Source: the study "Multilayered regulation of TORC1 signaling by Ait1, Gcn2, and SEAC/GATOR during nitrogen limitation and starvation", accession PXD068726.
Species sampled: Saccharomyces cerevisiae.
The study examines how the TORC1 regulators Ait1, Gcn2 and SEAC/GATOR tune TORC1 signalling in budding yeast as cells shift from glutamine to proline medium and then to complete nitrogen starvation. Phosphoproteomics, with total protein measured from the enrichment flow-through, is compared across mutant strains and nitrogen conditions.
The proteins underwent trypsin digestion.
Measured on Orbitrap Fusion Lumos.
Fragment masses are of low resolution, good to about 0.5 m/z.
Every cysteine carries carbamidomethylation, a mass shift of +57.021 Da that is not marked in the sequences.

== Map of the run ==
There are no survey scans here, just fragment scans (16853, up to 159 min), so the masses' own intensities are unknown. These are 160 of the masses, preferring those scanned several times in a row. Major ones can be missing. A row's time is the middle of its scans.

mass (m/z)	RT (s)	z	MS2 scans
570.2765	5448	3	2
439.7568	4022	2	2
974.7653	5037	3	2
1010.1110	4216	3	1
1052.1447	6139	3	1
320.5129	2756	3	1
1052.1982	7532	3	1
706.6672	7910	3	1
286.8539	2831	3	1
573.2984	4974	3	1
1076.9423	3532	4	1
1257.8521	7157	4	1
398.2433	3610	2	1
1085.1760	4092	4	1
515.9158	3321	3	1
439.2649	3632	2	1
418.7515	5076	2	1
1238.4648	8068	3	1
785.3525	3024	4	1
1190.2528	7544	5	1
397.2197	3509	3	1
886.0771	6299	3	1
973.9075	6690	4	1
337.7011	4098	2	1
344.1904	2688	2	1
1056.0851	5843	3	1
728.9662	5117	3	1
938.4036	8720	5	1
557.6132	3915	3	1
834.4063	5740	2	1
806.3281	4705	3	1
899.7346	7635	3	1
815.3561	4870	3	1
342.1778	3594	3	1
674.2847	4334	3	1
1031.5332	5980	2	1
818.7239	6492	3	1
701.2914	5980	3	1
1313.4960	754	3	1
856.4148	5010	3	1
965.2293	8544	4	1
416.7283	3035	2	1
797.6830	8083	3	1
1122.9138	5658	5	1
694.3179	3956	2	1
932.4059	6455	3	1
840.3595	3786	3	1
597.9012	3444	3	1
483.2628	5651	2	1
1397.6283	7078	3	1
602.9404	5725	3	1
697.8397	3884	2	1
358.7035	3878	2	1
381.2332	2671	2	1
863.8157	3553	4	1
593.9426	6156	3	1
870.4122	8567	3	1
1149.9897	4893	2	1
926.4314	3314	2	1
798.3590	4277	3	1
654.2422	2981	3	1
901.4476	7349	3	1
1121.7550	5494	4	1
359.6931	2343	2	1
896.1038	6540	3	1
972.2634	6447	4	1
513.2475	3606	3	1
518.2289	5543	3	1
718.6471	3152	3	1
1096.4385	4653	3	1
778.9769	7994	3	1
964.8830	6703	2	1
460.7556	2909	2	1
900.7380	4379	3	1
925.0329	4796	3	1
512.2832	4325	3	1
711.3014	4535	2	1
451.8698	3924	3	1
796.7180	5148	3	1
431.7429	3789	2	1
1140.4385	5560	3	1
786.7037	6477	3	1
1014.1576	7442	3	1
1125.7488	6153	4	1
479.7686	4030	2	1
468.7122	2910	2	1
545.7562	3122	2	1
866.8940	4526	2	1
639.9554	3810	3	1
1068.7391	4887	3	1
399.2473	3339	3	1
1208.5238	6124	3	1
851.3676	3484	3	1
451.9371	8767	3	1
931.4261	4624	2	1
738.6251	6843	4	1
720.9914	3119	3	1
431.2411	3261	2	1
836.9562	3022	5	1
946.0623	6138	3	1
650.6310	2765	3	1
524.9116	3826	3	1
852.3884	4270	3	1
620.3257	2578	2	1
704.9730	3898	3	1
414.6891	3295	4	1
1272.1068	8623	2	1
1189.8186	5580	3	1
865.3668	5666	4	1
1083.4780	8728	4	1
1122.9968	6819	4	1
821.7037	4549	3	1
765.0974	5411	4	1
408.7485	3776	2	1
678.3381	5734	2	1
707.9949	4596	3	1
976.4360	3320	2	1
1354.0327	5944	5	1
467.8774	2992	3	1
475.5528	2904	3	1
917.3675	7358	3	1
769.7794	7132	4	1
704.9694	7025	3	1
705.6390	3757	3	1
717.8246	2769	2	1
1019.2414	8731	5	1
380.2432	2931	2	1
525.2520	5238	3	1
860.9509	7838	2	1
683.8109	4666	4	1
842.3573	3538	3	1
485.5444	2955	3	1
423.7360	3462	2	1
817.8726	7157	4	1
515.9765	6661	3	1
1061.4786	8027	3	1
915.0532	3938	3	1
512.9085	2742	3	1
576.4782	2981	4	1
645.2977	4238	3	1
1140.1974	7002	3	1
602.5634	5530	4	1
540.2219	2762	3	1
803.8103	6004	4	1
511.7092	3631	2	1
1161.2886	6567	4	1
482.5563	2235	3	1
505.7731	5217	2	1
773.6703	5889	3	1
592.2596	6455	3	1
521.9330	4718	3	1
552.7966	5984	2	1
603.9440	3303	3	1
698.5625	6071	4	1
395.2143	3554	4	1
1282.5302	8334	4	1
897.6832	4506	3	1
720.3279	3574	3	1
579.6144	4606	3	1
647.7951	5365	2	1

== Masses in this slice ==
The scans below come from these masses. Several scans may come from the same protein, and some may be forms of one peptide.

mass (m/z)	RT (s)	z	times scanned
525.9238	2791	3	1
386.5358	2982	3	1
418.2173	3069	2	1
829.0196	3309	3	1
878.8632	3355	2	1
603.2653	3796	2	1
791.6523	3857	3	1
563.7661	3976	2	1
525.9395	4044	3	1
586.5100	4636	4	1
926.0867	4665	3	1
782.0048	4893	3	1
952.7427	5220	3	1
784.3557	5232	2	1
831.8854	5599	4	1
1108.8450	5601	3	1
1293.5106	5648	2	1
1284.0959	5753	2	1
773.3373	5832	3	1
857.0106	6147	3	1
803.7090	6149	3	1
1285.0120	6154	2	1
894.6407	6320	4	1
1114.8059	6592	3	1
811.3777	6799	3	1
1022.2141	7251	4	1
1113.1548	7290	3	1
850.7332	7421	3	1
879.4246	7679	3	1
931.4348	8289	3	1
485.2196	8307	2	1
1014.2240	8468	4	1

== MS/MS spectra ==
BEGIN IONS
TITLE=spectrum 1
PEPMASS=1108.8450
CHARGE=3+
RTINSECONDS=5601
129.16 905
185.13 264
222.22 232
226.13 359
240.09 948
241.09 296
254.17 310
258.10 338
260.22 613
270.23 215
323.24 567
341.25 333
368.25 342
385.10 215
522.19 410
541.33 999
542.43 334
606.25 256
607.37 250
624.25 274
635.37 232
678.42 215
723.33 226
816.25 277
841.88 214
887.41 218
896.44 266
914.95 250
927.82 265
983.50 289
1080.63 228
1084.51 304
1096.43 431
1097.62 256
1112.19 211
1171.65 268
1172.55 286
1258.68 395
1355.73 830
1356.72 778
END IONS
Annotation: y1-H2O (129.16); b2-H2O (240.09); b2 (258.10); y2 (260.22); b3-H3PO4 (341.25); y4 (522.19); b5-NH3 (606.25); b6-H3PO4 (624.25); y5 (635.37); y13++ (678.42); y8 (896.44); y9 (983.50); y10 (1084.51); b20-H2O++ (1112.19); y11 or b21++ (1171.65); y13 (1355.73); y13 isotope (1356.72)
Match: EKT[+79.9663]PSVSETKTEEEENAPSSTSSSSIFDIK
ID confidence: about even, 45%
Other candidates: EKTPS[+79.9663]VSETKTEEEENAPSSTSSSSIFDIK, less likely, 15%; EKTPSVS[+79.9663]ETKTEEEENAPSSTSSSSIFDIK, less likely, 15%; EKTPSVSETKT[+79.9663]EEEENAPSSTSSSSIFDIK, less likely, 5%; something else, less likely, 20%
Source protein: DNA topoisomerase 2 (TOP2, P06786), if the peptide is right

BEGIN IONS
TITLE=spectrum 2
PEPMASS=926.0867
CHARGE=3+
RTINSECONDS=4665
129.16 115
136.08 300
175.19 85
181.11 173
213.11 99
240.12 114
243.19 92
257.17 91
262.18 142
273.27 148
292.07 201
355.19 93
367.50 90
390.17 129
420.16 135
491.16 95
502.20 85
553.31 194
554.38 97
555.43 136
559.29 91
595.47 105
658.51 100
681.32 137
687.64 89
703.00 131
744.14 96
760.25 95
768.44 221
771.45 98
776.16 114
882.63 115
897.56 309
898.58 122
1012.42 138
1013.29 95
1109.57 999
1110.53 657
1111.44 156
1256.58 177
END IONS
Annotation: immonium Y (136.08); y1 (175.19); y2 (262.18); b2 (292.07); y3 (390.17); b3 (420.16); b4 (491.16); y4 (553.31); y9++ (555.43); y5 (681.32); y6 (768.44); y7 (897.56); y7 isotope (898.58); y8 (1012.42); y8 isotope (1013.29); y9 (1109.57); y9 isotope (1110.53); y10 (1256.58)
Match: YQQAQNQTGTQGNTFPDESQYQSR
ID confidence: almost certain, 99%
Source protein: Serine/threonine-protein kinase AKL1 (AKL1, P38080)

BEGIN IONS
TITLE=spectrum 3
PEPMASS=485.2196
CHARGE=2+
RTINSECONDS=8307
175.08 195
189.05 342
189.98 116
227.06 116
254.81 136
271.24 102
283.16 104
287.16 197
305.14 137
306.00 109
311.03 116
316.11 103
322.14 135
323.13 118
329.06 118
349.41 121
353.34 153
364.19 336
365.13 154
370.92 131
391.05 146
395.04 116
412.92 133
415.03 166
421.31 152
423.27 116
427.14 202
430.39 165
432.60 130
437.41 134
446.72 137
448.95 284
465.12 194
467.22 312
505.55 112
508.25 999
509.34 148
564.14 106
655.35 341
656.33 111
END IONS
Annotation: y1 (175.08); y4++ (254.81); y2-NH3 (305.14); y2 (322.14); b3-H3PO4 (364.19); y3 (421.31); y4 (508.25); y4 isotope (509.34); y5 (655.35); y5 isotope (656.33)
Match: S[+79.9663]FFSVFR
ID confidence: highly likely, 90%
Source protein: Serine/threonine-protein kinase AKL1 (AKL1, P38080)

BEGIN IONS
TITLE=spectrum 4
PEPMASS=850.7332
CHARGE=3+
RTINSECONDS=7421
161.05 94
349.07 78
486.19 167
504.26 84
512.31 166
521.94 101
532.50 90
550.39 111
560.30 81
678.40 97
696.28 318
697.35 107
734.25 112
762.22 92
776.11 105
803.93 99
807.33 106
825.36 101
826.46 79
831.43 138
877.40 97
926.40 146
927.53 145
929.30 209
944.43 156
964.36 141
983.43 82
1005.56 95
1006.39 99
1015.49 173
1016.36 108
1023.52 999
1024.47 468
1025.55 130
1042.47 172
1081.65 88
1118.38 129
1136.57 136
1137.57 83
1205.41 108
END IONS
Annotation: y4 (486.19); y9++ (512.31); y14+++ (521.94); y6-H2O (678.40); y6 or b6 (696.28); b14-H2O++ (803.93); y7-H2O (807.33); y7 (825.36); y8 (926.40); y9-H2O (1005.56); y9-NH3 (1006.39); y9 (1023.52); y9 isotope (1024.47); y10 (1136.57); y10 isotope (1137.57)
Match: ST[+79.9663]PSDQYEEIAIIPTEPLHSDK
ID confidence: about even, 55%
Other candidates: STPS[+79.9663]DQYEEIAIIPTEPLHSDK, less likely, 15%; S[+79.9663]TPSDQYEEIAIIPTEPLHSDK, less likely, 15%; something else, less likely, 15%
Source protein: GTPase-activating protein GYP5 (GYP5, Q12344)

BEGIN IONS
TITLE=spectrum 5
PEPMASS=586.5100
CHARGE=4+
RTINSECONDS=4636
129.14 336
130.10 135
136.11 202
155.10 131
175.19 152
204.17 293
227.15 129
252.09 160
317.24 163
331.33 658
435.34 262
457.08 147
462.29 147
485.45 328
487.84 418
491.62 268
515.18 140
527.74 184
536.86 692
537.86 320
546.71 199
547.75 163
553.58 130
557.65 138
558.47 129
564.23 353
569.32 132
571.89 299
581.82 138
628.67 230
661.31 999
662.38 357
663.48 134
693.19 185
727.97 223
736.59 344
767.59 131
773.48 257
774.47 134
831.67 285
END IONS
Annotation: immonium Y (136.11); y1 (175.19); b3++ (204.17); y5++ (331.33); y3 (435.34); b7++ (487.84); y4 (564.23); b9-H3PO4++ (571.89); b10-H3PO4++ (628.67); y5 (661.31); y5 isotope (662.38); b11-H3PO4++ (693.19); b12-H3PO4++ (736.59)
Match: YKDES[+79.9663]DREHLESLPEMER
ID confidence: highly likely, 85%
Other candidates: YKDESDREHLES[+79.9663]LPEMER, less likely, 10%
Source protein: RNA polymerase-associated protein RTF1 (RTF1, P53064)

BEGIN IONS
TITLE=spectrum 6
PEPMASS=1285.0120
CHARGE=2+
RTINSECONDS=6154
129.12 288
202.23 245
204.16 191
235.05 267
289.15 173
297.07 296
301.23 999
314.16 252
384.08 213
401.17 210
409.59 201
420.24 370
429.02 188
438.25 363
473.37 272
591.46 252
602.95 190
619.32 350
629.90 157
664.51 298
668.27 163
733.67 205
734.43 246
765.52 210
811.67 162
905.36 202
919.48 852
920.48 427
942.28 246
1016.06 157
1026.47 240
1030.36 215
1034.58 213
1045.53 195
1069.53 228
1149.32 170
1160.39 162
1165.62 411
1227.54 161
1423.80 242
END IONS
Annotation: y1-H2O (129.12); y2 (204.16); y3 (301.23); y4-H2O (420.24); y4 (438.25); y6 (664.51); y7 (765.52); y9 (919.48); y9 isotope (920.48); y10 (1034.58); y11 (1165.62); y22++ (1227.54); y13 (1423.80)
Match: DSSNS[+79.9663]EDSEDEEMDGPTLLHPGK
ID confidence: less likely, 35%
Other candidates: DSS[+79.9663]NSEDSEDEEMDGPTLLHPGK, less likely, 25%; DS[+79.9663]SNSEDSEDEEMDGPTLLHPGK, less likely, 20%; DSSNSEDS[+79.9663]EDEEMDGPTLLHPGK, less likely, 20%
Source protein: IML2-like protein YKR018C (YKR018C, P36114) (or a close relative)

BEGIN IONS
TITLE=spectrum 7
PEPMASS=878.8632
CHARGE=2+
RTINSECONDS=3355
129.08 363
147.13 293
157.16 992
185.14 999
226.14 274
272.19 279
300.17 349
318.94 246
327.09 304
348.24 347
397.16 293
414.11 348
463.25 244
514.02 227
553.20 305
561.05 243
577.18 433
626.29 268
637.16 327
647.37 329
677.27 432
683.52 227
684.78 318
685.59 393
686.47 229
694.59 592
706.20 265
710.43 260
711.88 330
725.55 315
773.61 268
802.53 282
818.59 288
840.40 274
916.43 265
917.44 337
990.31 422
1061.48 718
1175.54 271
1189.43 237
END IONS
Annotation: y1-H2O (129.08); y1 (147.13); a2 (157.16); b2 (185.14); b3 (272.19); y3 (348.24); y4 (463.25); y5 (577.18); y11++ (637.16); y13-H3PO4++ or y12++ (694.59); y6 (706.20); y10-H3PO4 (1061.48); y11-H3PO4 (1175.54)
Match: AISPDNAS[+79.9663]TNENDSNK
ID confidence: about even, 60%
Other candidates: AISPDNAST[+79.9663]NENDSNK, less likely, 35%
Source protein: E3 ubiquitin-protein ligase UBR2 (UBR2, Q07963)

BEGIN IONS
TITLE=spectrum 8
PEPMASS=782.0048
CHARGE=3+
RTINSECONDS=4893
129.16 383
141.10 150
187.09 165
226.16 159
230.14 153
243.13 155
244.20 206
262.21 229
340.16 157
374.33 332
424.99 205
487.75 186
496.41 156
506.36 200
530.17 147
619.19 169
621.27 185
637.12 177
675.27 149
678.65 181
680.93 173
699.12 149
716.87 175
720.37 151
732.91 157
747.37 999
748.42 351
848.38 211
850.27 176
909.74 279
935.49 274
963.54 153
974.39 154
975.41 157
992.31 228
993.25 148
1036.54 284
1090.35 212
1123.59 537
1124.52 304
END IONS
Annotation: y1-H2O (129.16); b2-H2O (226.16); b2 (244.20); y6++ (374.33); y7++ (424.99); y11++ (619.19); y13-H2O++ (716.87); y6 (747.37); y6 isotope (748.42); y8 (935.49); y9 (1036.54); b9-H2O (1090.35); y10 (1123.59); y10 isotope (1124.52)
Match: DKDSNS[+79.9663]S[+79.9663]ITISTSTPSEMRK
ID confidence: less likely, 15%
Other candidates: DKDS[+79.9663]NSSIT[+79.9663]ISTSTPSEMRK, less likely, 15%; DKDS[+79.9663]NS[+79.9663]SITISTSTPSEMRK, less likely, 15%; DKDSNS[+79.9663]SIT[+79.9663]ISTSTPSEMRK, less likely, 15%; something else, about even, 40%
Source protein: Serine/threonine-protein kinase AKL1 (AKL1, P38080), if the peptide is right

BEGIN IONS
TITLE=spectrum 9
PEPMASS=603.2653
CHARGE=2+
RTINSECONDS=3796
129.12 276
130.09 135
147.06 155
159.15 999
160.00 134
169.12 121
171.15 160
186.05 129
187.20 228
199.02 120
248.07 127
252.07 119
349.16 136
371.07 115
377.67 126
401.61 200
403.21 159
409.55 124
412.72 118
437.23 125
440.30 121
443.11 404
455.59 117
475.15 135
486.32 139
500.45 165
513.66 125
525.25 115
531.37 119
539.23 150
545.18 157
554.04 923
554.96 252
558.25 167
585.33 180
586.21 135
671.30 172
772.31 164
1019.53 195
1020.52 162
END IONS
Annotation: y1-H2O (129.12); y1 (147.06); b2 (159.15); y2 (248.07); parent-H3PO4++ (554.04); b6 (585.33)
Match: SASTS[+79.9663]AIMETK
ID confidence: about even, 40%
Other candidates: SAST[+79.9663]SAIMETK, less likely, 35%; SAS[+79.9663]TSAIMETK, less likely, 15%
Source protein: Transcription factor MBP1 (MBP1, P39678)

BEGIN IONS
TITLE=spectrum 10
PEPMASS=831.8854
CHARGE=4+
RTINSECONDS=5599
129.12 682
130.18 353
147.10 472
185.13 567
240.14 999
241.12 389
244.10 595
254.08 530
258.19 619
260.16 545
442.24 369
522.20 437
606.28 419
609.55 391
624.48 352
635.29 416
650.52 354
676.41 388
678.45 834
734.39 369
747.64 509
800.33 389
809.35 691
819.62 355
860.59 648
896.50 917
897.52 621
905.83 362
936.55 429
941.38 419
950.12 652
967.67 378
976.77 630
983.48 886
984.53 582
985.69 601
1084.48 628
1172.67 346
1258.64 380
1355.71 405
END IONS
Annotation: y1-H2O (129.12); y1 (147.10); b2-H2O (240.14); b2 (258.19); y2 (260.16); y4 (522.20); y5 (635.29); b12-H3PO4++ (650.52); y13++ (678.45); b20+++ (747.64); b7 or y7 (809.35); y8 (896.50); y8 isotope (897.52); b17-H3PO4++ (936.55); b9-H3PO4 (941.38); b16++ (950.12); y9 (983.48); y9 isotope (984.53); b17++ (985.69); y10 (1084.48); y13 (1355.71)
Match: EKTPS[+79.9663]VSETKTEEEENAPSSTSSSSIFDIK
ID confidence: less likely, 35%
Other candidates: EKTPSVS[+79.9663]ETKTEEEENAPSSTSSSSIFDIK, less likely, 25%; EKT[+79.9663]PSVSETKTEEEENAPSSTSSSSIFDIK, less likely, 20%; EKTPSVSET[+79.9663]KTEEEENAPSSTSSSSIFDIK, less likely, 10%
Source protein: DNA topoisomerase 2 (TOP2, P06786)

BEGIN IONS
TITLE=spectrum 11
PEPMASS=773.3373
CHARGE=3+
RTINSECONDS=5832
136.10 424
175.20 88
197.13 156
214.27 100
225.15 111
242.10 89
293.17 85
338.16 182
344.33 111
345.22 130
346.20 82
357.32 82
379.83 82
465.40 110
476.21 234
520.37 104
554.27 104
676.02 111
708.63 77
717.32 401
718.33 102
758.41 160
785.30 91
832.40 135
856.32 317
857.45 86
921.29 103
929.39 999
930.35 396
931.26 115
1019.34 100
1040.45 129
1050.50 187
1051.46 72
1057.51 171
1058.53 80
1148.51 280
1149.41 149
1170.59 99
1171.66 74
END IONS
Annotation: immonium Y (136.10); y1 (175.20); y2 (338.16); b6-H3PO4++ (344.33); b7-H3PO4++ (379.83); y7++ (465.40); b4-H3PO4 (476.21); y4 (554.27); y5 (717.32); y5 isotope (718.33); b7-H3PO4 (758.41); b6 (785.30); y6 (832.40); b7 (856.32); b7 isotope (857.45); y7 (929.39); y7 isotope (930.35); b8 (1019.34); y8-NH3 (1040.45); b9-H3PO4 (1050.50); b9-H3PO4 isotope (1051.46); y8 (1057.51); y8 isotope (1058.53); b9 (1148.51); b9 isotope (1149.41); y9 (1170.59); y9 isotope (1171.66)
Match: RSYS[+79.9663]PNAYEIQPDYSEYR
ID confidence: highly likely, 85%
Other candidates: RS[+79.9663]YSPNAYEIQPDYSEYR, less likely, 15%
Source protein: Type 1 phosphatases regulator YPI1 (YPI1, P43587)

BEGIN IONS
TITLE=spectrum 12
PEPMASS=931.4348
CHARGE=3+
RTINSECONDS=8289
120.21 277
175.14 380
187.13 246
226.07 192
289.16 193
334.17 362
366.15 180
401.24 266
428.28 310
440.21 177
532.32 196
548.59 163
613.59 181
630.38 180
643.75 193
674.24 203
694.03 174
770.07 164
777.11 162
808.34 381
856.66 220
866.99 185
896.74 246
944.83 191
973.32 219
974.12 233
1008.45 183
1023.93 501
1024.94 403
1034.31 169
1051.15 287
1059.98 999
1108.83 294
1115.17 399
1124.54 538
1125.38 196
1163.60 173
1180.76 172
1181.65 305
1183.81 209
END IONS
Annotation: immonium F (120.21); y1 (175.14); b2 (187.13); b3 (334.17); y3 (401.24); y12-H3PO4++ (630.38); y19-H3PO4++ (1023.93); y20++ (1108.83); y22-H3PO4++ (1180.76)
Match: DAFLEATSEDEIISRASS[+79.9663]DASDLLR with an M+1 precursor
ID confidence: less likely, 35%
Other candidates: DAFLEATSEDEIISRAS[+79.9663]SDASDLLR with an M+1 precursor, less likely, 20%; DAFLEATSEDEIIS[+79.9663]RASSDASDLLR with an M+1 precursor, less likely, 20%; DAFLEATSEDEIISRASSDAS[+79.9663]DLLR with an M+1 precursor, less likely, 10%
Source protein: ATP-dependent 6-phosphofructokinase subunit alpha (PFK1, P16861)

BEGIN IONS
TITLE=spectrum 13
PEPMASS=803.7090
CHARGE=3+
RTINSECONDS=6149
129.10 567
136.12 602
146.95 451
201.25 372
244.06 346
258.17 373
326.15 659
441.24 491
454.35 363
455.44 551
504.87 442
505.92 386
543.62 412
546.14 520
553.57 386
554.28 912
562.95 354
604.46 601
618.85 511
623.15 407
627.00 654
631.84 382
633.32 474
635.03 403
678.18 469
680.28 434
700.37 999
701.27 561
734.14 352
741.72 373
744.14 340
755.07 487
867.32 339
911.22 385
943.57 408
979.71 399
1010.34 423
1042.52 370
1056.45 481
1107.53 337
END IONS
Annotation: y1-H2O (129.10); y1 (146.95); b2 or b4++ (258.17); b9++ (562.95); y6 (700.37); y6 isotope (701.27); b16-H3PO4++ (911.22); y8 (943.57); y9 (1056.45)
Match: QETREPS[+79.9663]SEIDLNEPLDVEK with an M+1 precursor
ID confidence: less likely, 30%
Other candidates: QETREPSS[+79.9663]EIDLNEPLDVEK with an M+1 precursor, less likely, 20%; QET[+79.9663]REPSSEIDLNEPLDVEK with an M+1 precursor, less likely, 15%; something else, less likely, 35%
Source protein: GTPase-activating protein GYP5 (GYP5, Q12344), if the peptide is right

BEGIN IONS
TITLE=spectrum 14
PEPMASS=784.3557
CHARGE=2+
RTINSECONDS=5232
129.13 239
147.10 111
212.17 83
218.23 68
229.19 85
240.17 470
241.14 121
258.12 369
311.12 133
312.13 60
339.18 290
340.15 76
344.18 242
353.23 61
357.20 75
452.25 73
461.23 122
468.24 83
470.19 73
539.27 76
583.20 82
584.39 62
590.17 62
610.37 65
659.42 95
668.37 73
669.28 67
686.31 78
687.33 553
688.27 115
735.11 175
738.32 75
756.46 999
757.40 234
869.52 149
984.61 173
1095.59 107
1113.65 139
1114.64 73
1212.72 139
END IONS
Annotation: y1-H2O (129.13); y1 (147.10); y2 (218.23); b2-H2O (240.17); b2 (258.12); b3-H2O (339.18); b3 (357.20); y5 (461.23); b4-H2O (468.24); b5-H2O (583.20); y6 (590.17); y7-H3PO4 (659.42); a6 (686.31); y8-H3PO4 (756.46); y9-H3PO4 (869.52); y10-H3PO4 (984.61); y11-H3PO4 (1113.65); y11-H3PO4 isotope (1114.64); y12-H3PO4 (1212.72)
Match: EQVEDIPS[+79.9663]EGSVAK
ID confidence: highly likely, 85%
Other candidates: EQVEDIPSEGS[+79.9663]VAK, less likely, 10%
Source protein: 25S rRNA (adenine(645)-N(1))-methyltransferase (RRP8, P38961)

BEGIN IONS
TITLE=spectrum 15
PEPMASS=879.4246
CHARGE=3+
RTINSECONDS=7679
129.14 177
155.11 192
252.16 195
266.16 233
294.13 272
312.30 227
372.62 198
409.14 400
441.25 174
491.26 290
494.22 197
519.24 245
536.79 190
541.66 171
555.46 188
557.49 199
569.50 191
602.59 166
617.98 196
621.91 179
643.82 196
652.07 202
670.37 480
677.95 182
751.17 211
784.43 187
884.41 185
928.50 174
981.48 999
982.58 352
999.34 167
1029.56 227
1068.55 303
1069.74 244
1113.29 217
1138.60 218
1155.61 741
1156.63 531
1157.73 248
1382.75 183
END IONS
Annotation: y2-H2O (294.13); y2 (312.30); b3 (409.14); y3 (441.25); y8++ (491.26); y5 (670.37); b6 (751.17); y7 (884.41); b8-H3PO4 (928.50); y8 (981.48); y8 isotope (982.58); y9 (1068.55); y9 isotope (1069.74); y10-NH3 (1138.60); y10 (1155.61); y10 isotope (1156.63); y12 (1382.75)
Match: QS[+79.9663]LDLNFQEVNLSSPTLTQEHR
ID confidence: highly likely, 95%
Source protein: Serine/threonine-protein kinase AKL1 (AKL1, P38080)

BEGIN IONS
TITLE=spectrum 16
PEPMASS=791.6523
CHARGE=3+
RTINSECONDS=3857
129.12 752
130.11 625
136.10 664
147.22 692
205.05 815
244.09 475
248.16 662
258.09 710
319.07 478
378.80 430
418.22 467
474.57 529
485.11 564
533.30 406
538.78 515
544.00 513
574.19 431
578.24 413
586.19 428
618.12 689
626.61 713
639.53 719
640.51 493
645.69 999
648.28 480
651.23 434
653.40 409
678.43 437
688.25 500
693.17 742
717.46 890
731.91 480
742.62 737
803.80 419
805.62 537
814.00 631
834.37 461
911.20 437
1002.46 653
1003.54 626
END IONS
Annotation: y1-H2O (129.12); y1 (147.22); b2 (205.05); y2 (248.16); y3 (319.07); y4 (418.22); y5 (533.30); b10++ (538.78); y6 (648.28); y9 (1002.46)
Match: M[+15.9949]GS[+79.9663]TSATSKENT[+79.9663]PEQDDVATK
ID confidence: less likely, 20%
Other candidates: M[+15.9949]GSTS[+79.9663]ATSKENT[+79.9663]PEQDDVATK, less likely, 15%; M[+15.9949]GST[+79.9663]SATSKENT[+79.9663]PEQDDVATK, less likely, 10%; M[+15.9949]GSTSATS[+79.9663]KENT[+79.9663]PEQDDVATK, less likely, 10%; something else, about even, 45%
Source protein: DNA topoisomerase 2 (TOP2, P06786), if the peptide is right

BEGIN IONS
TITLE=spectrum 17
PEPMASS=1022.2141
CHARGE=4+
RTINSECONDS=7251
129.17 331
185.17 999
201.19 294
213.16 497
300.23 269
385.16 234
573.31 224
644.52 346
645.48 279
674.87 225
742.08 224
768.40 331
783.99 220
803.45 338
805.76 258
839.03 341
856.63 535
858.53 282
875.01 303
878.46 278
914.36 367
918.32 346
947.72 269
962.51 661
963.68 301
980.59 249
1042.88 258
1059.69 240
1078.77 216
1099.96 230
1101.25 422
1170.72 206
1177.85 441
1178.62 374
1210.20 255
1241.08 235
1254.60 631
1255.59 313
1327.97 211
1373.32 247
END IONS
Annotation: y1-H2O (129.17); a2 (185.17); b2 (213.16); b3 (300.23); y6 (768.40); b8 or y23+++ (856.63); y7-H2O (878.46); b21++ (1059.69); y20++ (1177.85); b25-H3PO4++ (1241.08); y10 (1254.60); y10 isotope (1255.59); y24++ (1327.97)
Match: VLSDSLKLPS[+79.9663]PTLSAAAGVDDCDGEDHPTCQNCFTVK with an M+1 precursor
ID confidence: more likely than not, 65%
Other candidates: VLSDSLKLPSPTLS[+79.9663]AAAGVDDCDGEDHPTCQNCFTVK with an M+1 precursor, less likely, 10%; VLSDSLKLPSPT[+79.9663]LSAAAGVDDCDGEDHPTCQNCFTVK with an M+1 precursor, less likely, 5%; something else, less likely, 20%
Source protein: Nitrogen regulatory protein DAL80 (DAL80, P26343)

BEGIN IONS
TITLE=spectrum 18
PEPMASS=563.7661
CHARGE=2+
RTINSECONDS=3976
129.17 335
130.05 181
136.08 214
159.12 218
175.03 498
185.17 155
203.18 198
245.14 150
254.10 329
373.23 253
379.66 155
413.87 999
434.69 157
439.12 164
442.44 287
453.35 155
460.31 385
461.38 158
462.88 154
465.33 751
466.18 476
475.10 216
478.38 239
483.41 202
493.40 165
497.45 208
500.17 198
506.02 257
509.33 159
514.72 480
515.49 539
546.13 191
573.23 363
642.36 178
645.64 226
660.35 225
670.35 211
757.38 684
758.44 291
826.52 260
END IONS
Annotation: y1 or a2 (175.03); b2 (203.18); y3 (373.23); y8-H3PO4++ (413.87); a4 (439.12); y4 (460.31); y4 isotope (461.38); y8++ (462.88); parent-H3PO4++ (514.72); y5 (573.23); y6-H2O (642.36); y6 (660.35); y7 (757.38); y7 isotope (758.44); y8-H3PO4 (826.52)
Match: TTS[+79.9663]PSLSPTR
ID confidence: almost certain, 98%
Source protein: E3 ubiquitin-protein ligase UBR2 (UBR2, Q07963)

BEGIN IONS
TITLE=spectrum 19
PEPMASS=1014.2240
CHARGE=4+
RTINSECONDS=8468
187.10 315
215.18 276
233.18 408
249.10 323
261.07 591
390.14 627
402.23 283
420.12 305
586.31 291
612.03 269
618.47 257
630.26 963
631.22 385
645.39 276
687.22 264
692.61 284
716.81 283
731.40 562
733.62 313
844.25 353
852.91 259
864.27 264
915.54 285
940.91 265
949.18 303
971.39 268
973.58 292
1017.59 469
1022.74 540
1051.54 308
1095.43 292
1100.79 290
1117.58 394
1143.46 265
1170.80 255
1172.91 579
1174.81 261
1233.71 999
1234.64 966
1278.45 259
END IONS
Annotation: a2 (187.10); b2 (215.18); y5 (630.26); y5 isotope (631.22); b13++ (692.61); y6 (731.40); y7 (844.25); b19-H2O++ (971.39); y8 (973.58); b11-H3PO4 (1117.58); y10 (1233.71); y10 isotope (1234.64)
Match: ITSGSEDKEST[+79.9663]PATFITGGDAFNSVDIPYELTPEEQK
ID confidence: less likely, 20%
Other candidates: ITSGSEDKESTPATFITGGDAFNS[+79.9663]VDIPYELTPEEQK, less likely, 10%; ITSGSEDKES[+79.9663]TPATFITGGDAFNSVDIPYELTPEEQK, less likely, 10%; ITSGS[+79.9663]EDKESTPATFITGGDAFNSVDIPYELTPEEQK, less likely, 5%; something else, about even, 55%
Source protein: IML2-like protein YKR018C (YKR018C, P36114) (or a close relative), if the peptide is right

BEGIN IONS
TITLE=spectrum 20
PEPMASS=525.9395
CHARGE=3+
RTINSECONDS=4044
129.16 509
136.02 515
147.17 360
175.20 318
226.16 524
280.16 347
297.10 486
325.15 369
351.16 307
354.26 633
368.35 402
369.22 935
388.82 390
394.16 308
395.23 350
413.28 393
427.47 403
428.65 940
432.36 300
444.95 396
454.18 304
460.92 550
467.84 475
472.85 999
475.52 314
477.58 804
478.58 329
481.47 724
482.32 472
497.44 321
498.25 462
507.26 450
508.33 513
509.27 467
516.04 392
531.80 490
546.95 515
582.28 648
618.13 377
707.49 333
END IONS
Annotation: y1 (175.20); y3 (369.22); b4 (413.28); y9++ (531.80); y10++ (582.28); y11++ (618.13); y6 (707.49)
Match: QNVATSTS[+79.9663]PKLPPR
ID confidence: highly likely, 85%
Other candidates: QNVATST[+79.9663]SPKLPPR, less likely, 5%; QNVATS[+79.9663]TSPKLPPR, less likely, 5%
Source protein: GTPase-activating protein GYP5 (GYP5, Q12344)

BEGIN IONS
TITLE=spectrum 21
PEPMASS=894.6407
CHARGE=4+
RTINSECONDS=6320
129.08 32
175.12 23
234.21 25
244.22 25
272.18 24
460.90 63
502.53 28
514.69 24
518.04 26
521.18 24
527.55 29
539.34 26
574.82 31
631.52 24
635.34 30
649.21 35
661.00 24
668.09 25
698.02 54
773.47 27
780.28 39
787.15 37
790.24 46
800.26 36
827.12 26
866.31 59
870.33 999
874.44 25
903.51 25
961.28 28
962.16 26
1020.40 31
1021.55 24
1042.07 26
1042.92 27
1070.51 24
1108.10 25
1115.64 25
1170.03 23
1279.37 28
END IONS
Annotation: no ion series assigned
Match: no reliable match

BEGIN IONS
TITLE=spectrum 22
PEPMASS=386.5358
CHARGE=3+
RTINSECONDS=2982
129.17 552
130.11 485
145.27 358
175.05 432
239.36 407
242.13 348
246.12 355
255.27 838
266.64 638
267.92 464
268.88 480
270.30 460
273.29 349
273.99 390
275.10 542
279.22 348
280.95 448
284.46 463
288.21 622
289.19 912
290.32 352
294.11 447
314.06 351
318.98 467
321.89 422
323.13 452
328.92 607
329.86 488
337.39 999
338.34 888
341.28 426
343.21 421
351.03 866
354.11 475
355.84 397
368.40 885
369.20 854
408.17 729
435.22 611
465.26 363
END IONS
Annotation: y1 (175.05); y4++ (266.64); y2 (288.21); parent-H3PO4+++ (354.11); y3 (435.22)
Match: KRSSS[+79.9663]PFLR
ID confidence: about even, 50%
Other candidates: KRS[+79.9663]SSPFLR, less likely, 25%; KRSS[+79.9663]SPFLR, less likely, 15%
Source protein: Mitotic check point protein BFA1 (BFA1, P47113)

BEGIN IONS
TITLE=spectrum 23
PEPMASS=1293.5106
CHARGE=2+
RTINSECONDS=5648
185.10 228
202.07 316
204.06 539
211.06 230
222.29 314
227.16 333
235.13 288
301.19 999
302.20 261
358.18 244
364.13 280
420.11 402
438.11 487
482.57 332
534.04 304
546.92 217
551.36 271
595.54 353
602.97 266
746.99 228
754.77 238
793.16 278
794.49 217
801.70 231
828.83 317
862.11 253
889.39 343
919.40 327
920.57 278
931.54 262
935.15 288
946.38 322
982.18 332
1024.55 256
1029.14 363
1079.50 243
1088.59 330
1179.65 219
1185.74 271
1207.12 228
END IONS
Annotation: b2-H2O (185.10); y2 (204.06); y3 (301.19); y4-H2O (420.11); y4 (438.11); y5 (551.36); y9 (919.40)
Match: DSSNS[+79.9663]EDSEDEEM[+15.9949]DGPTLLHPGK with an M+1 precursor
ID confidence: less likely, 20%
Other candidates: DSS[+79.9663]NSEDSEDEEM[+15.9949]DGPTLLHPGK with an M+1 precursor, less likely, 20%; DSSNSEDS[+79.9663]EDEEM[+15.9949]DGPTLLHPGK with an M+1 precursor, less likely, 20%; DS[+79.9663]SNSEDSEDEEM[+15.9949]DGPTLLHPGK with an M+1 precursor, less likely, 20%
Source protein: IML2-like protein YKR018C (YKR018C, P36114) (or a close relative)

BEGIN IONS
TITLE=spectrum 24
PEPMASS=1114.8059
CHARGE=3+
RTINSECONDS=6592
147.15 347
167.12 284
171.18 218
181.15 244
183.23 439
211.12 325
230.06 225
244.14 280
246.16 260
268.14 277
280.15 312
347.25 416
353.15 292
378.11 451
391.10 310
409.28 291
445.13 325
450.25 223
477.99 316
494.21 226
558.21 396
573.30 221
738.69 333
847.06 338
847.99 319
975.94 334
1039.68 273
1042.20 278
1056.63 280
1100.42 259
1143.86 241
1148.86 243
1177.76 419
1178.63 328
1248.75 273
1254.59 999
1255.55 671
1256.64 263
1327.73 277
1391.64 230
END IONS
Annotation: y1 (147.15); a2 (183.23); b2 (211.12); y2 (246.16); b3-H3PO4 (280.15); y3 (347.25); b3 (378.11); y4 (494.21); b5-H2O (558.21); b12++ (573.30); y14++ (847.06); y17++ (1042.20); y8 (1056.63); b22++ (1143.86); y19++ (1148.86); y20++ (1177.76); y22++ (1248.75); y10 (1254.59); y10 isotope (1255.55); y24++ (1327.73); y11 (1391.64)
Match: LPS[+79.9663]PTLSAAAGVDDCDGEDHPTCQNCFTVK
ID confidence: almost certain, 98%
Source protein: Nitrogen regulatory protein DAL80 (DAL80, P26343)

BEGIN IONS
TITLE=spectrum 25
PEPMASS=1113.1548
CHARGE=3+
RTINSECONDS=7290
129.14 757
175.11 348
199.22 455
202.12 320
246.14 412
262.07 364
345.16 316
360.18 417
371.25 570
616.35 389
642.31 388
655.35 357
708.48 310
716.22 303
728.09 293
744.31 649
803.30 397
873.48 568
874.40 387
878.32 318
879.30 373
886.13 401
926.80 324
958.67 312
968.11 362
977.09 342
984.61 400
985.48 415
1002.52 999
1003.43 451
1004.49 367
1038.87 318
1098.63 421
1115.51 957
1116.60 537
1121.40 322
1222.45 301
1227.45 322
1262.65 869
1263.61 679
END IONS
Annotation: y1 (175.11); b2 (246.14); b3 (345.16); y3 (360.18); y5 (616.35); b6 (716.22); y6 (744.31); b7 (803.30); y7 (873.48); y7 isotope (874.40); y8 (1002.52); y8 isotope (1003.43); b18++ (1038.87); y9 (1115.51); y9 isotope (1116.60); b10 (1227.45); y10 (1262.65); y10 isotope (1263.61)
Match: MNVAYHST[+79.9663]NELSNDASNFFLEEQQQGQR
ID confidence: less likely, 30%
Other candidates: MNVAYHS[+79.9663]TNELSNDASNFFLEEQQQGQR, less likely, 25%; MNVAYHSTNELS[+79.9663]NDASNFFLEEQQQGQR, less likely, 15%; MNVAY[+79.9663]HSTNELSNDASNFFLEEQQQGQR, less likely, 10%; something else, less likely, 20%
Source protein: Serine/threonine-protein kinase AKL1 (AKL1, P38080)

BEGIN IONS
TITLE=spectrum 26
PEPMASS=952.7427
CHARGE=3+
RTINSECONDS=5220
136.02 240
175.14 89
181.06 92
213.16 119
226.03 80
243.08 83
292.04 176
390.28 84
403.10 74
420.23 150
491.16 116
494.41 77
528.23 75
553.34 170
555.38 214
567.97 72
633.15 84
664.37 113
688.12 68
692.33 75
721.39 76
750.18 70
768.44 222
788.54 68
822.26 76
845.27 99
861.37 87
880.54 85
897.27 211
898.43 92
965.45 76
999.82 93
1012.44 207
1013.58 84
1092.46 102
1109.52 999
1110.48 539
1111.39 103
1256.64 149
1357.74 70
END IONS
Annotation: immonium Y (136.02); y1 (175.14); b2 (292.04); y3 (390.28); b3-NH3 (403.10); b3 (420.23); b4 (491.16); y4 (553.34); y9++ (555.38); y5-NH3 (664.37); b13++ (750.18); y6 (768.44); b7 (861.37); y8 (1012.44); y8 isotope (1013.58); y9-NH3 (1092.46); y9 (1109.52); y9 isotope (1110.48); y10 (1256.64); y11 (1357.74)
Match: YQQAQNQTGT[+79.9663]QGNTFPDESQYQSR
ID confidence: about even, 45%
Other candidates: YQQAQNQT[+79.9663]GTQGNTFPDESQYQSR, less likely, 35%; YQQAQNQTGTQGNT[+79.9663]FPDESQYQSR, less likely, 15%
Source protein: Serine/threonine-protein kinase AKL1 (AKL1, P38080)

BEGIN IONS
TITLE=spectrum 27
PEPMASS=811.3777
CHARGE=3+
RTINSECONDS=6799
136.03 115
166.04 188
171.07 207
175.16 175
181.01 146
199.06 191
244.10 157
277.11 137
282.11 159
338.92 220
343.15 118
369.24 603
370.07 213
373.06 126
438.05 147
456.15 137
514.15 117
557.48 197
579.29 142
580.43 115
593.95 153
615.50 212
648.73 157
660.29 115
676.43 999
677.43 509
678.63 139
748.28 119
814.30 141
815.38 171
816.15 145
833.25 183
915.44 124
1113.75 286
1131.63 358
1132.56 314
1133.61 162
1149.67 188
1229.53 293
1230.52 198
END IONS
Annotation: y1 (175.16); y6++ (338.92); y3 (369.24); y3 isotope (370.07); y5 (579.29); y11++ (615.50); y6 (676.43); y6 isotope (677.43); b8-H2O (815.38); b8 (833.25); b9-NH3 (915.44); y11-H3PO4 (1131.63); y10 (1132.56); y10 isotope (1133.61); y11 (1229.53); y11 isotope (1230.52)
Match: GDNSSENEVSAIPTTSS[+79.9663]PPLPPR
ID confidence: more likely than not, 65%
Other candidates: GDNSSENEVSAIPTTS[+79.9663]SPPLPPR, less likely, 10%; GDNSSENEVSAIPTT[+79.9663]SSPPLPPR, less likely, 5%; something else, less likely, 20%
Source protein: GTPase-activating protein GYP5 (GYP5, Q12344)

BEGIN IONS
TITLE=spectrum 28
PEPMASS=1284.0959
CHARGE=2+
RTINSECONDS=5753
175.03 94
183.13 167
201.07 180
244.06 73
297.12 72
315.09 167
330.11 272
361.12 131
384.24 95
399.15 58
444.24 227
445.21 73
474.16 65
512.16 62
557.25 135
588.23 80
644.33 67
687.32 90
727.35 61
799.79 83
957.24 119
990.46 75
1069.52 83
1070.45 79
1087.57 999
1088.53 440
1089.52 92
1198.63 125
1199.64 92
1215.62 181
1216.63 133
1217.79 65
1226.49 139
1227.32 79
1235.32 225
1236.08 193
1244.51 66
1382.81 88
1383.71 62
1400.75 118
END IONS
Annotation: y1 (175.03); b2-H2O (183.13); b2 (201.07); b3 (330.11); y3 (361.12); b4 (444.24); b4 isotope (445.21); y4 (474.16); b5 (557.25); y5 (588.23); b6 (644.33); y6 (687.32); b7-H2O (727.35); y15++ (799.79); y19-H3PO4++ (957.24); y9 (990.46); b11-H3PO4 or y10-H2O (1069.52); y10 (1087.57); y10 isotope (1088.53); y11-NH3 (1198.63); y11-NH3 isotope (1199.64); y11 (1215.62); y11 isotope (1216.63); parent-H3PO4++ (1235.32); y13 (1400.75)
Match: [+42.0106]-SAENISTGS[+79.9663]PTGKQPSSEVNLGER
ID confidence: more likely than not, 65%
Other candidates: [+42.0106]-SAENIST[+79.9663]GSPTGKQPSSEVNLGER, less likely, 20%; [+42.0106]-SAENISTGSPT[+79.9663]GKQPSSEVNLGER, less likely, 5%
Source protein: SCOCO-like protein 1 (SLO1, Q3E784)

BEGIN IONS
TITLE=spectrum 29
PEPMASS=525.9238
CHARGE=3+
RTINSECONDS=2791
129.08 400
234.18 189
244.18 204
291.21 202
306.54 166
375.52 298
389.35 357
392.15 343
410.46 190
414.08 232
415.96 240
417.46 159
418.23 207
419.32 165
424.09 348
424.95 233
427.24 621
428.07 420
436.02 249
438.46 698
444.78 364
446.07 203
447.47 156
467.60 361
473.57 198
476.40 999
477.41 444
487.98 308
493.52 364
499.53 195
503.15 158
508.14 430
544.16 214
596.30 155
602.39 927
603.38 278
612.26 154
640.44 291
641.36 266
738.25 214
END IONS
Annotation: a1 or y1-H2O (129.08); y2 (234.18); y3 (291.21); b6-H3PO4++ (389.35); y4 (392.15); y11+++ (436.02); b6++ (438.46); b12-H3PO4+++ (444.78); b7++ (487.98); parent-H3PO4+++ (493.52); b4-H3PO4 (503.15); b9-H3PO4++ (544.16); y6 (602.39); y6 isotope (603.38); b5-H3PO4 (640.44); b5 (738.25)
Match: RNS[+79.9663]YHHVPLTGSK
ID confidence: highly likely, 90%
Other candidates: RNSY[+79.9663]HHVPLTGSK, less likely, 5%
Source protein: GTPase-activating protein GYP5 (GYP5, Q12344)

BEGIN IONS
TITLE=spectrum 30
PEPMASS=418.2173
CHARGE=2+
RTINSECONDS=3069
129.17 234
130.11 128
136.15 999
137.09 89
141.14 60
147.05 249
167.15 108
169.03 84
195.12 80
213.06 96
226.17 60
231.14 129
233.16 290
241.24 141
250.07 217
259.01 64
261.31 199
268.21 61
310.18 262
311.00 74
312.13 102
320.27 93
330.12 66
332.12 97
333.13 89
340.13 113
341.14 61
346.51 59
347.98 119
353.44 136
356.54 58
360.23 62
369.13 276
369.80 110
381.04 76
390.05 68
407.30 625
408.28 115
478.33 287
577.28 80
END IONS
Annotation: y1-H2O (129.17); immonium Y (136.15); y1 (147.05); a2 (231.14); b2-H2O (241.24); b2 (259.01); y2 (310.18); a3 (330.12); b3-H2O (340.13); y3 (407.30); y3 isotope (408.28); y4 (478.33); y5 (577.28)
Match: EEVAPYK
ID confidence: almost certain, 99%
Source protein: ATP-dependent 6-phosphofructokinase subunit alpha (PFK1, P16861)

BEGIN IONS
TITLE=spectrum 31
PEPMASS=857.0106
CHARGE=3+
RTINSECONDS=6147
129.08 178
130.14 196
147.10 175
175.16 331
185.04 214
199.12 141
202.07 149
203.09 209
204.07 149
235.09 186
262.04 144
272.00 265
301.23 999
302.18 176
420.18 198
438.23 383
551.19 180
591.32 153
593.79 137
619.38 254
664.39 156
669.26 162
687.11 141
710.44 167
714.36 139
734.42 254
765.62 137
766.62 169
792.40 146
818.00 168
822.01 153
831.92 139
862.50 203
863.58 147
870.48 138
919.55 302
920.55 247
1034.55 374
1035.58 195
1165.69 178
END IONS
Annotation: y1-H2O (129.08); y1-NH3 (130.14); y1 (147.10); a2 (175.16); b2-H2O (185.04); b2 (203.09); a3 (262.04); b3-H2O (272.00); y3 (301.23); y4-H2O (420.18); y4 (438.23); y6 (664.39); y8 (862.50); y9 (919.55); y10 (1034.55); y10 isotope (1035.58); y11 (1165.69)
Match: DSSNSEDS[+79.9663]EDEEMDGPTLLHPGK
ID confidence: about even, 50%
Other candidates: DSSNS[+79.9663]EDSEDEEMDGPTLLHPGK, less likely, 30%; DSS[+79.9663]NSEDSEDEEMDGPTLLHPGK, less likely, 15%
Source protein: IML2-like protein YKR018C (YKR018C, P36114) (or a close relative)

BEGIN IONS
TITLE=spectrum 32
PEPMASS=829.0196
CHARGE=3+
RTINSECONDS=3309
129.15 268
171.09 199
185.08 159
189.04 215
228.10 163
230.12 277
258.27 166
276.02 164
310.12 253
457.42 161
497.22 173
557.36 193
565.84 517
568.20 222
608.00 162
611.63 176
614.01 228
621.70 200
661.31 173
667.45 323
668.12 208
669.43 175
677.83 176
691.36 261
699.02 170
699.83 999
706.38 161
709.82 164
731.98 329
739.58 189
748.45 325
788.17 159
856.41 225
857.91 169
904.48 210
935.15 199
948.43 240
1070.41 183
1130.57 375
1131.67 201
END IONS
Annotation: y1-H2O (129.15); b2-H2O (171.09); b2 (189.04); y2-NH3 or b3-H2O (258.27); b3 (276.02); y10++ (565.84); y6 (661.31); b12-H2O++ (669.43); b13-H3PO4++ (677.83); y8 (904.48); y10 (1130.57); y10 isotope (1131.67)
Match: MGSTSATS[+79.9663]KENT[+79.9663]PEQDDVATKK
ID confidence: less likely, 10%
Other candidates: MGSTS[+79.9663]ATSKENT[+79.9663]PEQDDVATKK, less likely, 10%; MGSTSAT[+79.9663]SKENT[+79.9663]PEQDDVATKK, less likely, 10%; MGST[+79.9663]SATSKENT[+79.9663]PEQDDVATKK, less likely, 5%; something else, more likely than not, 65%
Source protein: DNA topoisomerase 2 (TOP2, P06786), if the peptide is right

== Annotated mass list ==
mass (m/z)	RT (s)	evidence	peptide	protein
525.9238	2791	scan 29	RNS[+79.9663]YHHVPLTGSK (site uncertain)	GYP5
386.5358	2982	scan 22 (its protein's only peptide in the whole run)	KRSSS[+79.9663]PFLR (site uncertain)	BFA1 (rests on one peptide)
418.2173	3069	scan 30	EEVAPYK	PFK1
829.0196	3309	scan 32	MGSTSATS[+79.9663]KENT[+79.9663]PEQDDVATKK (only a guess)	TOP2, if the peptide is right
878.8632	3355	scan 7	AISPDNAS[+79.9663]TNENDSNK (site uncertain)	UBR2
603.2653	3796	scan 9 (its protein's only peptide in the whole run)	SASTS[+79.9663]AIMETK (site uncertain)	MBP1 (rests on one peptide)
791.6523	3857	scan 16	M[+15.9949]GS[+79.9663]TSATSKENT[+79.9663]PEQDDVATK (only a guess)	TOP2, if the peptide is right
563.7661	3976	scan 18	TTS[+79.9663]PSLSPTR	UBR2
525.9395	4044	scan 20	QNVATSTS[+79.9663]PKLPPR (site uncertain)	GYP5
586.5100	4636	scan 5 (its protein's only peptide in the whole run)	YKDES[+79.9663]DREHLESLPEMER (site uncertain)	RTF1 (rests on one peptide)
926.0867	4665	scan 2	YQQAQNQTGTQGNTFPDESQYQSR	AKL1
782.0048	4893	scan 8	DKDSNS[+79.9663]S[+79.9663]ITISTSTPSEMRK (only a guess)	AKL1, if the peptide is right
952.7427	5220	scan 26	YQQAQNQTGT[+79.9663]QGNTFPDESQYQSR (site uncertain)	AKL1
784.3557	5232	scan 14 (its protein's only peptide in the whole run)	EQVEDIPS[+79.9663]EGSVAK (site uncertain)	RRP8 (rests on one peptide)
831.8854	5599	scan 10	EKTPS[+79.9663]VSETKTEEEENAPSSTSSSSIFDIK (site uncertain)	TOP2
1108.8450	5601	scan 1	EKT[+79.9663]PSVSETKTEEEENAPSSTSSSSIFDIK (only a guess)	TOP2, if the peptide is right
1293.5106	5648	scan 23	DSSNS[+79.9663]EDSEDEEM[+15.9949]DGPTLLHPGK with an M+1 precursor (site uncertain)	YKR018C (or a close relative)
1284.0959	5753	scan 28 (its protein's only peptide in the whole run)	[+42.0106]-SAENISTGS[+79.9663]PTGKQPSSEVNLGER (site uncertain)	SLO1 (rests on one peptide)
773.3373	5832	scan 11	RSYS[+79.9663]PNAYEIQPDYSEYR (site uncertain)	YPI1
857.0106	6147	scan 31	DSSNSEDS[+79.9663]EDEEMDGPTLLHPGK (site uncertain)	YKR018C (or a close relative)
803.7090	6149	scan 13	QETREPS[+79.9663]SEIDLNEPLDVEK with an M+1 precursor (only a guess)	GYP5, if the peptide is right
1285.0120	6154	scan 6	DSSNS[+79.9663]EDSEDEEMDGPTLLHPGK (site uncertain)	YKR018C (or a close relative)
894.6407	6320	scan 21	unassigned	-
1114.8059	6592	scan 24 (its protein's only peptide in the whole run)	LPS[+79.9663]PTLSAAAGVDDCDGEDHPTCQNCFTVK	DAL80 (rests on one peptide)
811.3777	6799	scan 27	GDNSSENEVSAIPTTSS[+79.9663]PPLPPR (site uncertain)	GYP5
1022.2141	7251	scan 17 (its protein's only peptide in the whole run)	VLSDSLKLPS[+79.9663]PTLSAAAGVDDCDGEDHPTCQNCFTVK with an M+1 precursor (site uncertain)	DAL80 (rests on one peptide)
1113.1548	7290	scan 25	MNVAYHST[+79.9663]NELSNDASNFFLEEQQQGQR (site uncertain)	AKL1
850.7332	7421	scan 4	ST[+79.9663]PSDQYEEIAIIPTEPLHSDK (site uncertain)	GYP5
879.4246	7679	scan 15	QS[+79.9663]LDLNFQEVNLSSPTLTQEHR	AKL1
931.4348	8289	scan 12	DAFLEATSEDEIISRASS[+79.9663]DASDLLR with an M+1 precursor (site uncertain)	PFK1
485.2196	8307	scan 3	S[+79.9663]FFSVFR	AKL1
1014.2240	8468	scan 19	ITSGSEDKEST[+79.9663]PATFITGGDAFNSVDIPYELTPEEQK (only a guess)	YKR018C (or a close relative), if the peptide is right

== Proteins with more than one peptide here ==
- Scans 2, 3, 15, 25 and 26: 4 peptides of Serine/threonine-protein kinase AKL1 (AKL1, P38080). These scans cover residues 568-619, 959-980 and 1099-1105 of its 1108 residues. Scan 8 may belong here too.
- Scans 4, 20, 27 and 29: 4 peptides of GTPase-activating protein GYP5 (GYP5, Q12344). These scans cover residues 37-58, 265-301 and 337-349 of its 894 residues. Scan 13 may belong here too.
- Scans 7 and 18: 2 peptides of E3 ubiquitin-protein ligase UBR2 (UBR2, Q07963). These scans cover residues 710-725 and 1216-1225 of its 1872 residues.
- Scans 12 and 30: 2 peptides of ATP-dependent 6-phosphofructokinase subunit alpha (PFK1, P16861). These scans cover residues 172-196 and 338-344 of its 987 residues.
- Scans 17 and 24: 2 peptides of Nitrogen regulatory protein DAL80 (DAL80, P26343). These scans cover residues 2-38 of its 269 residues.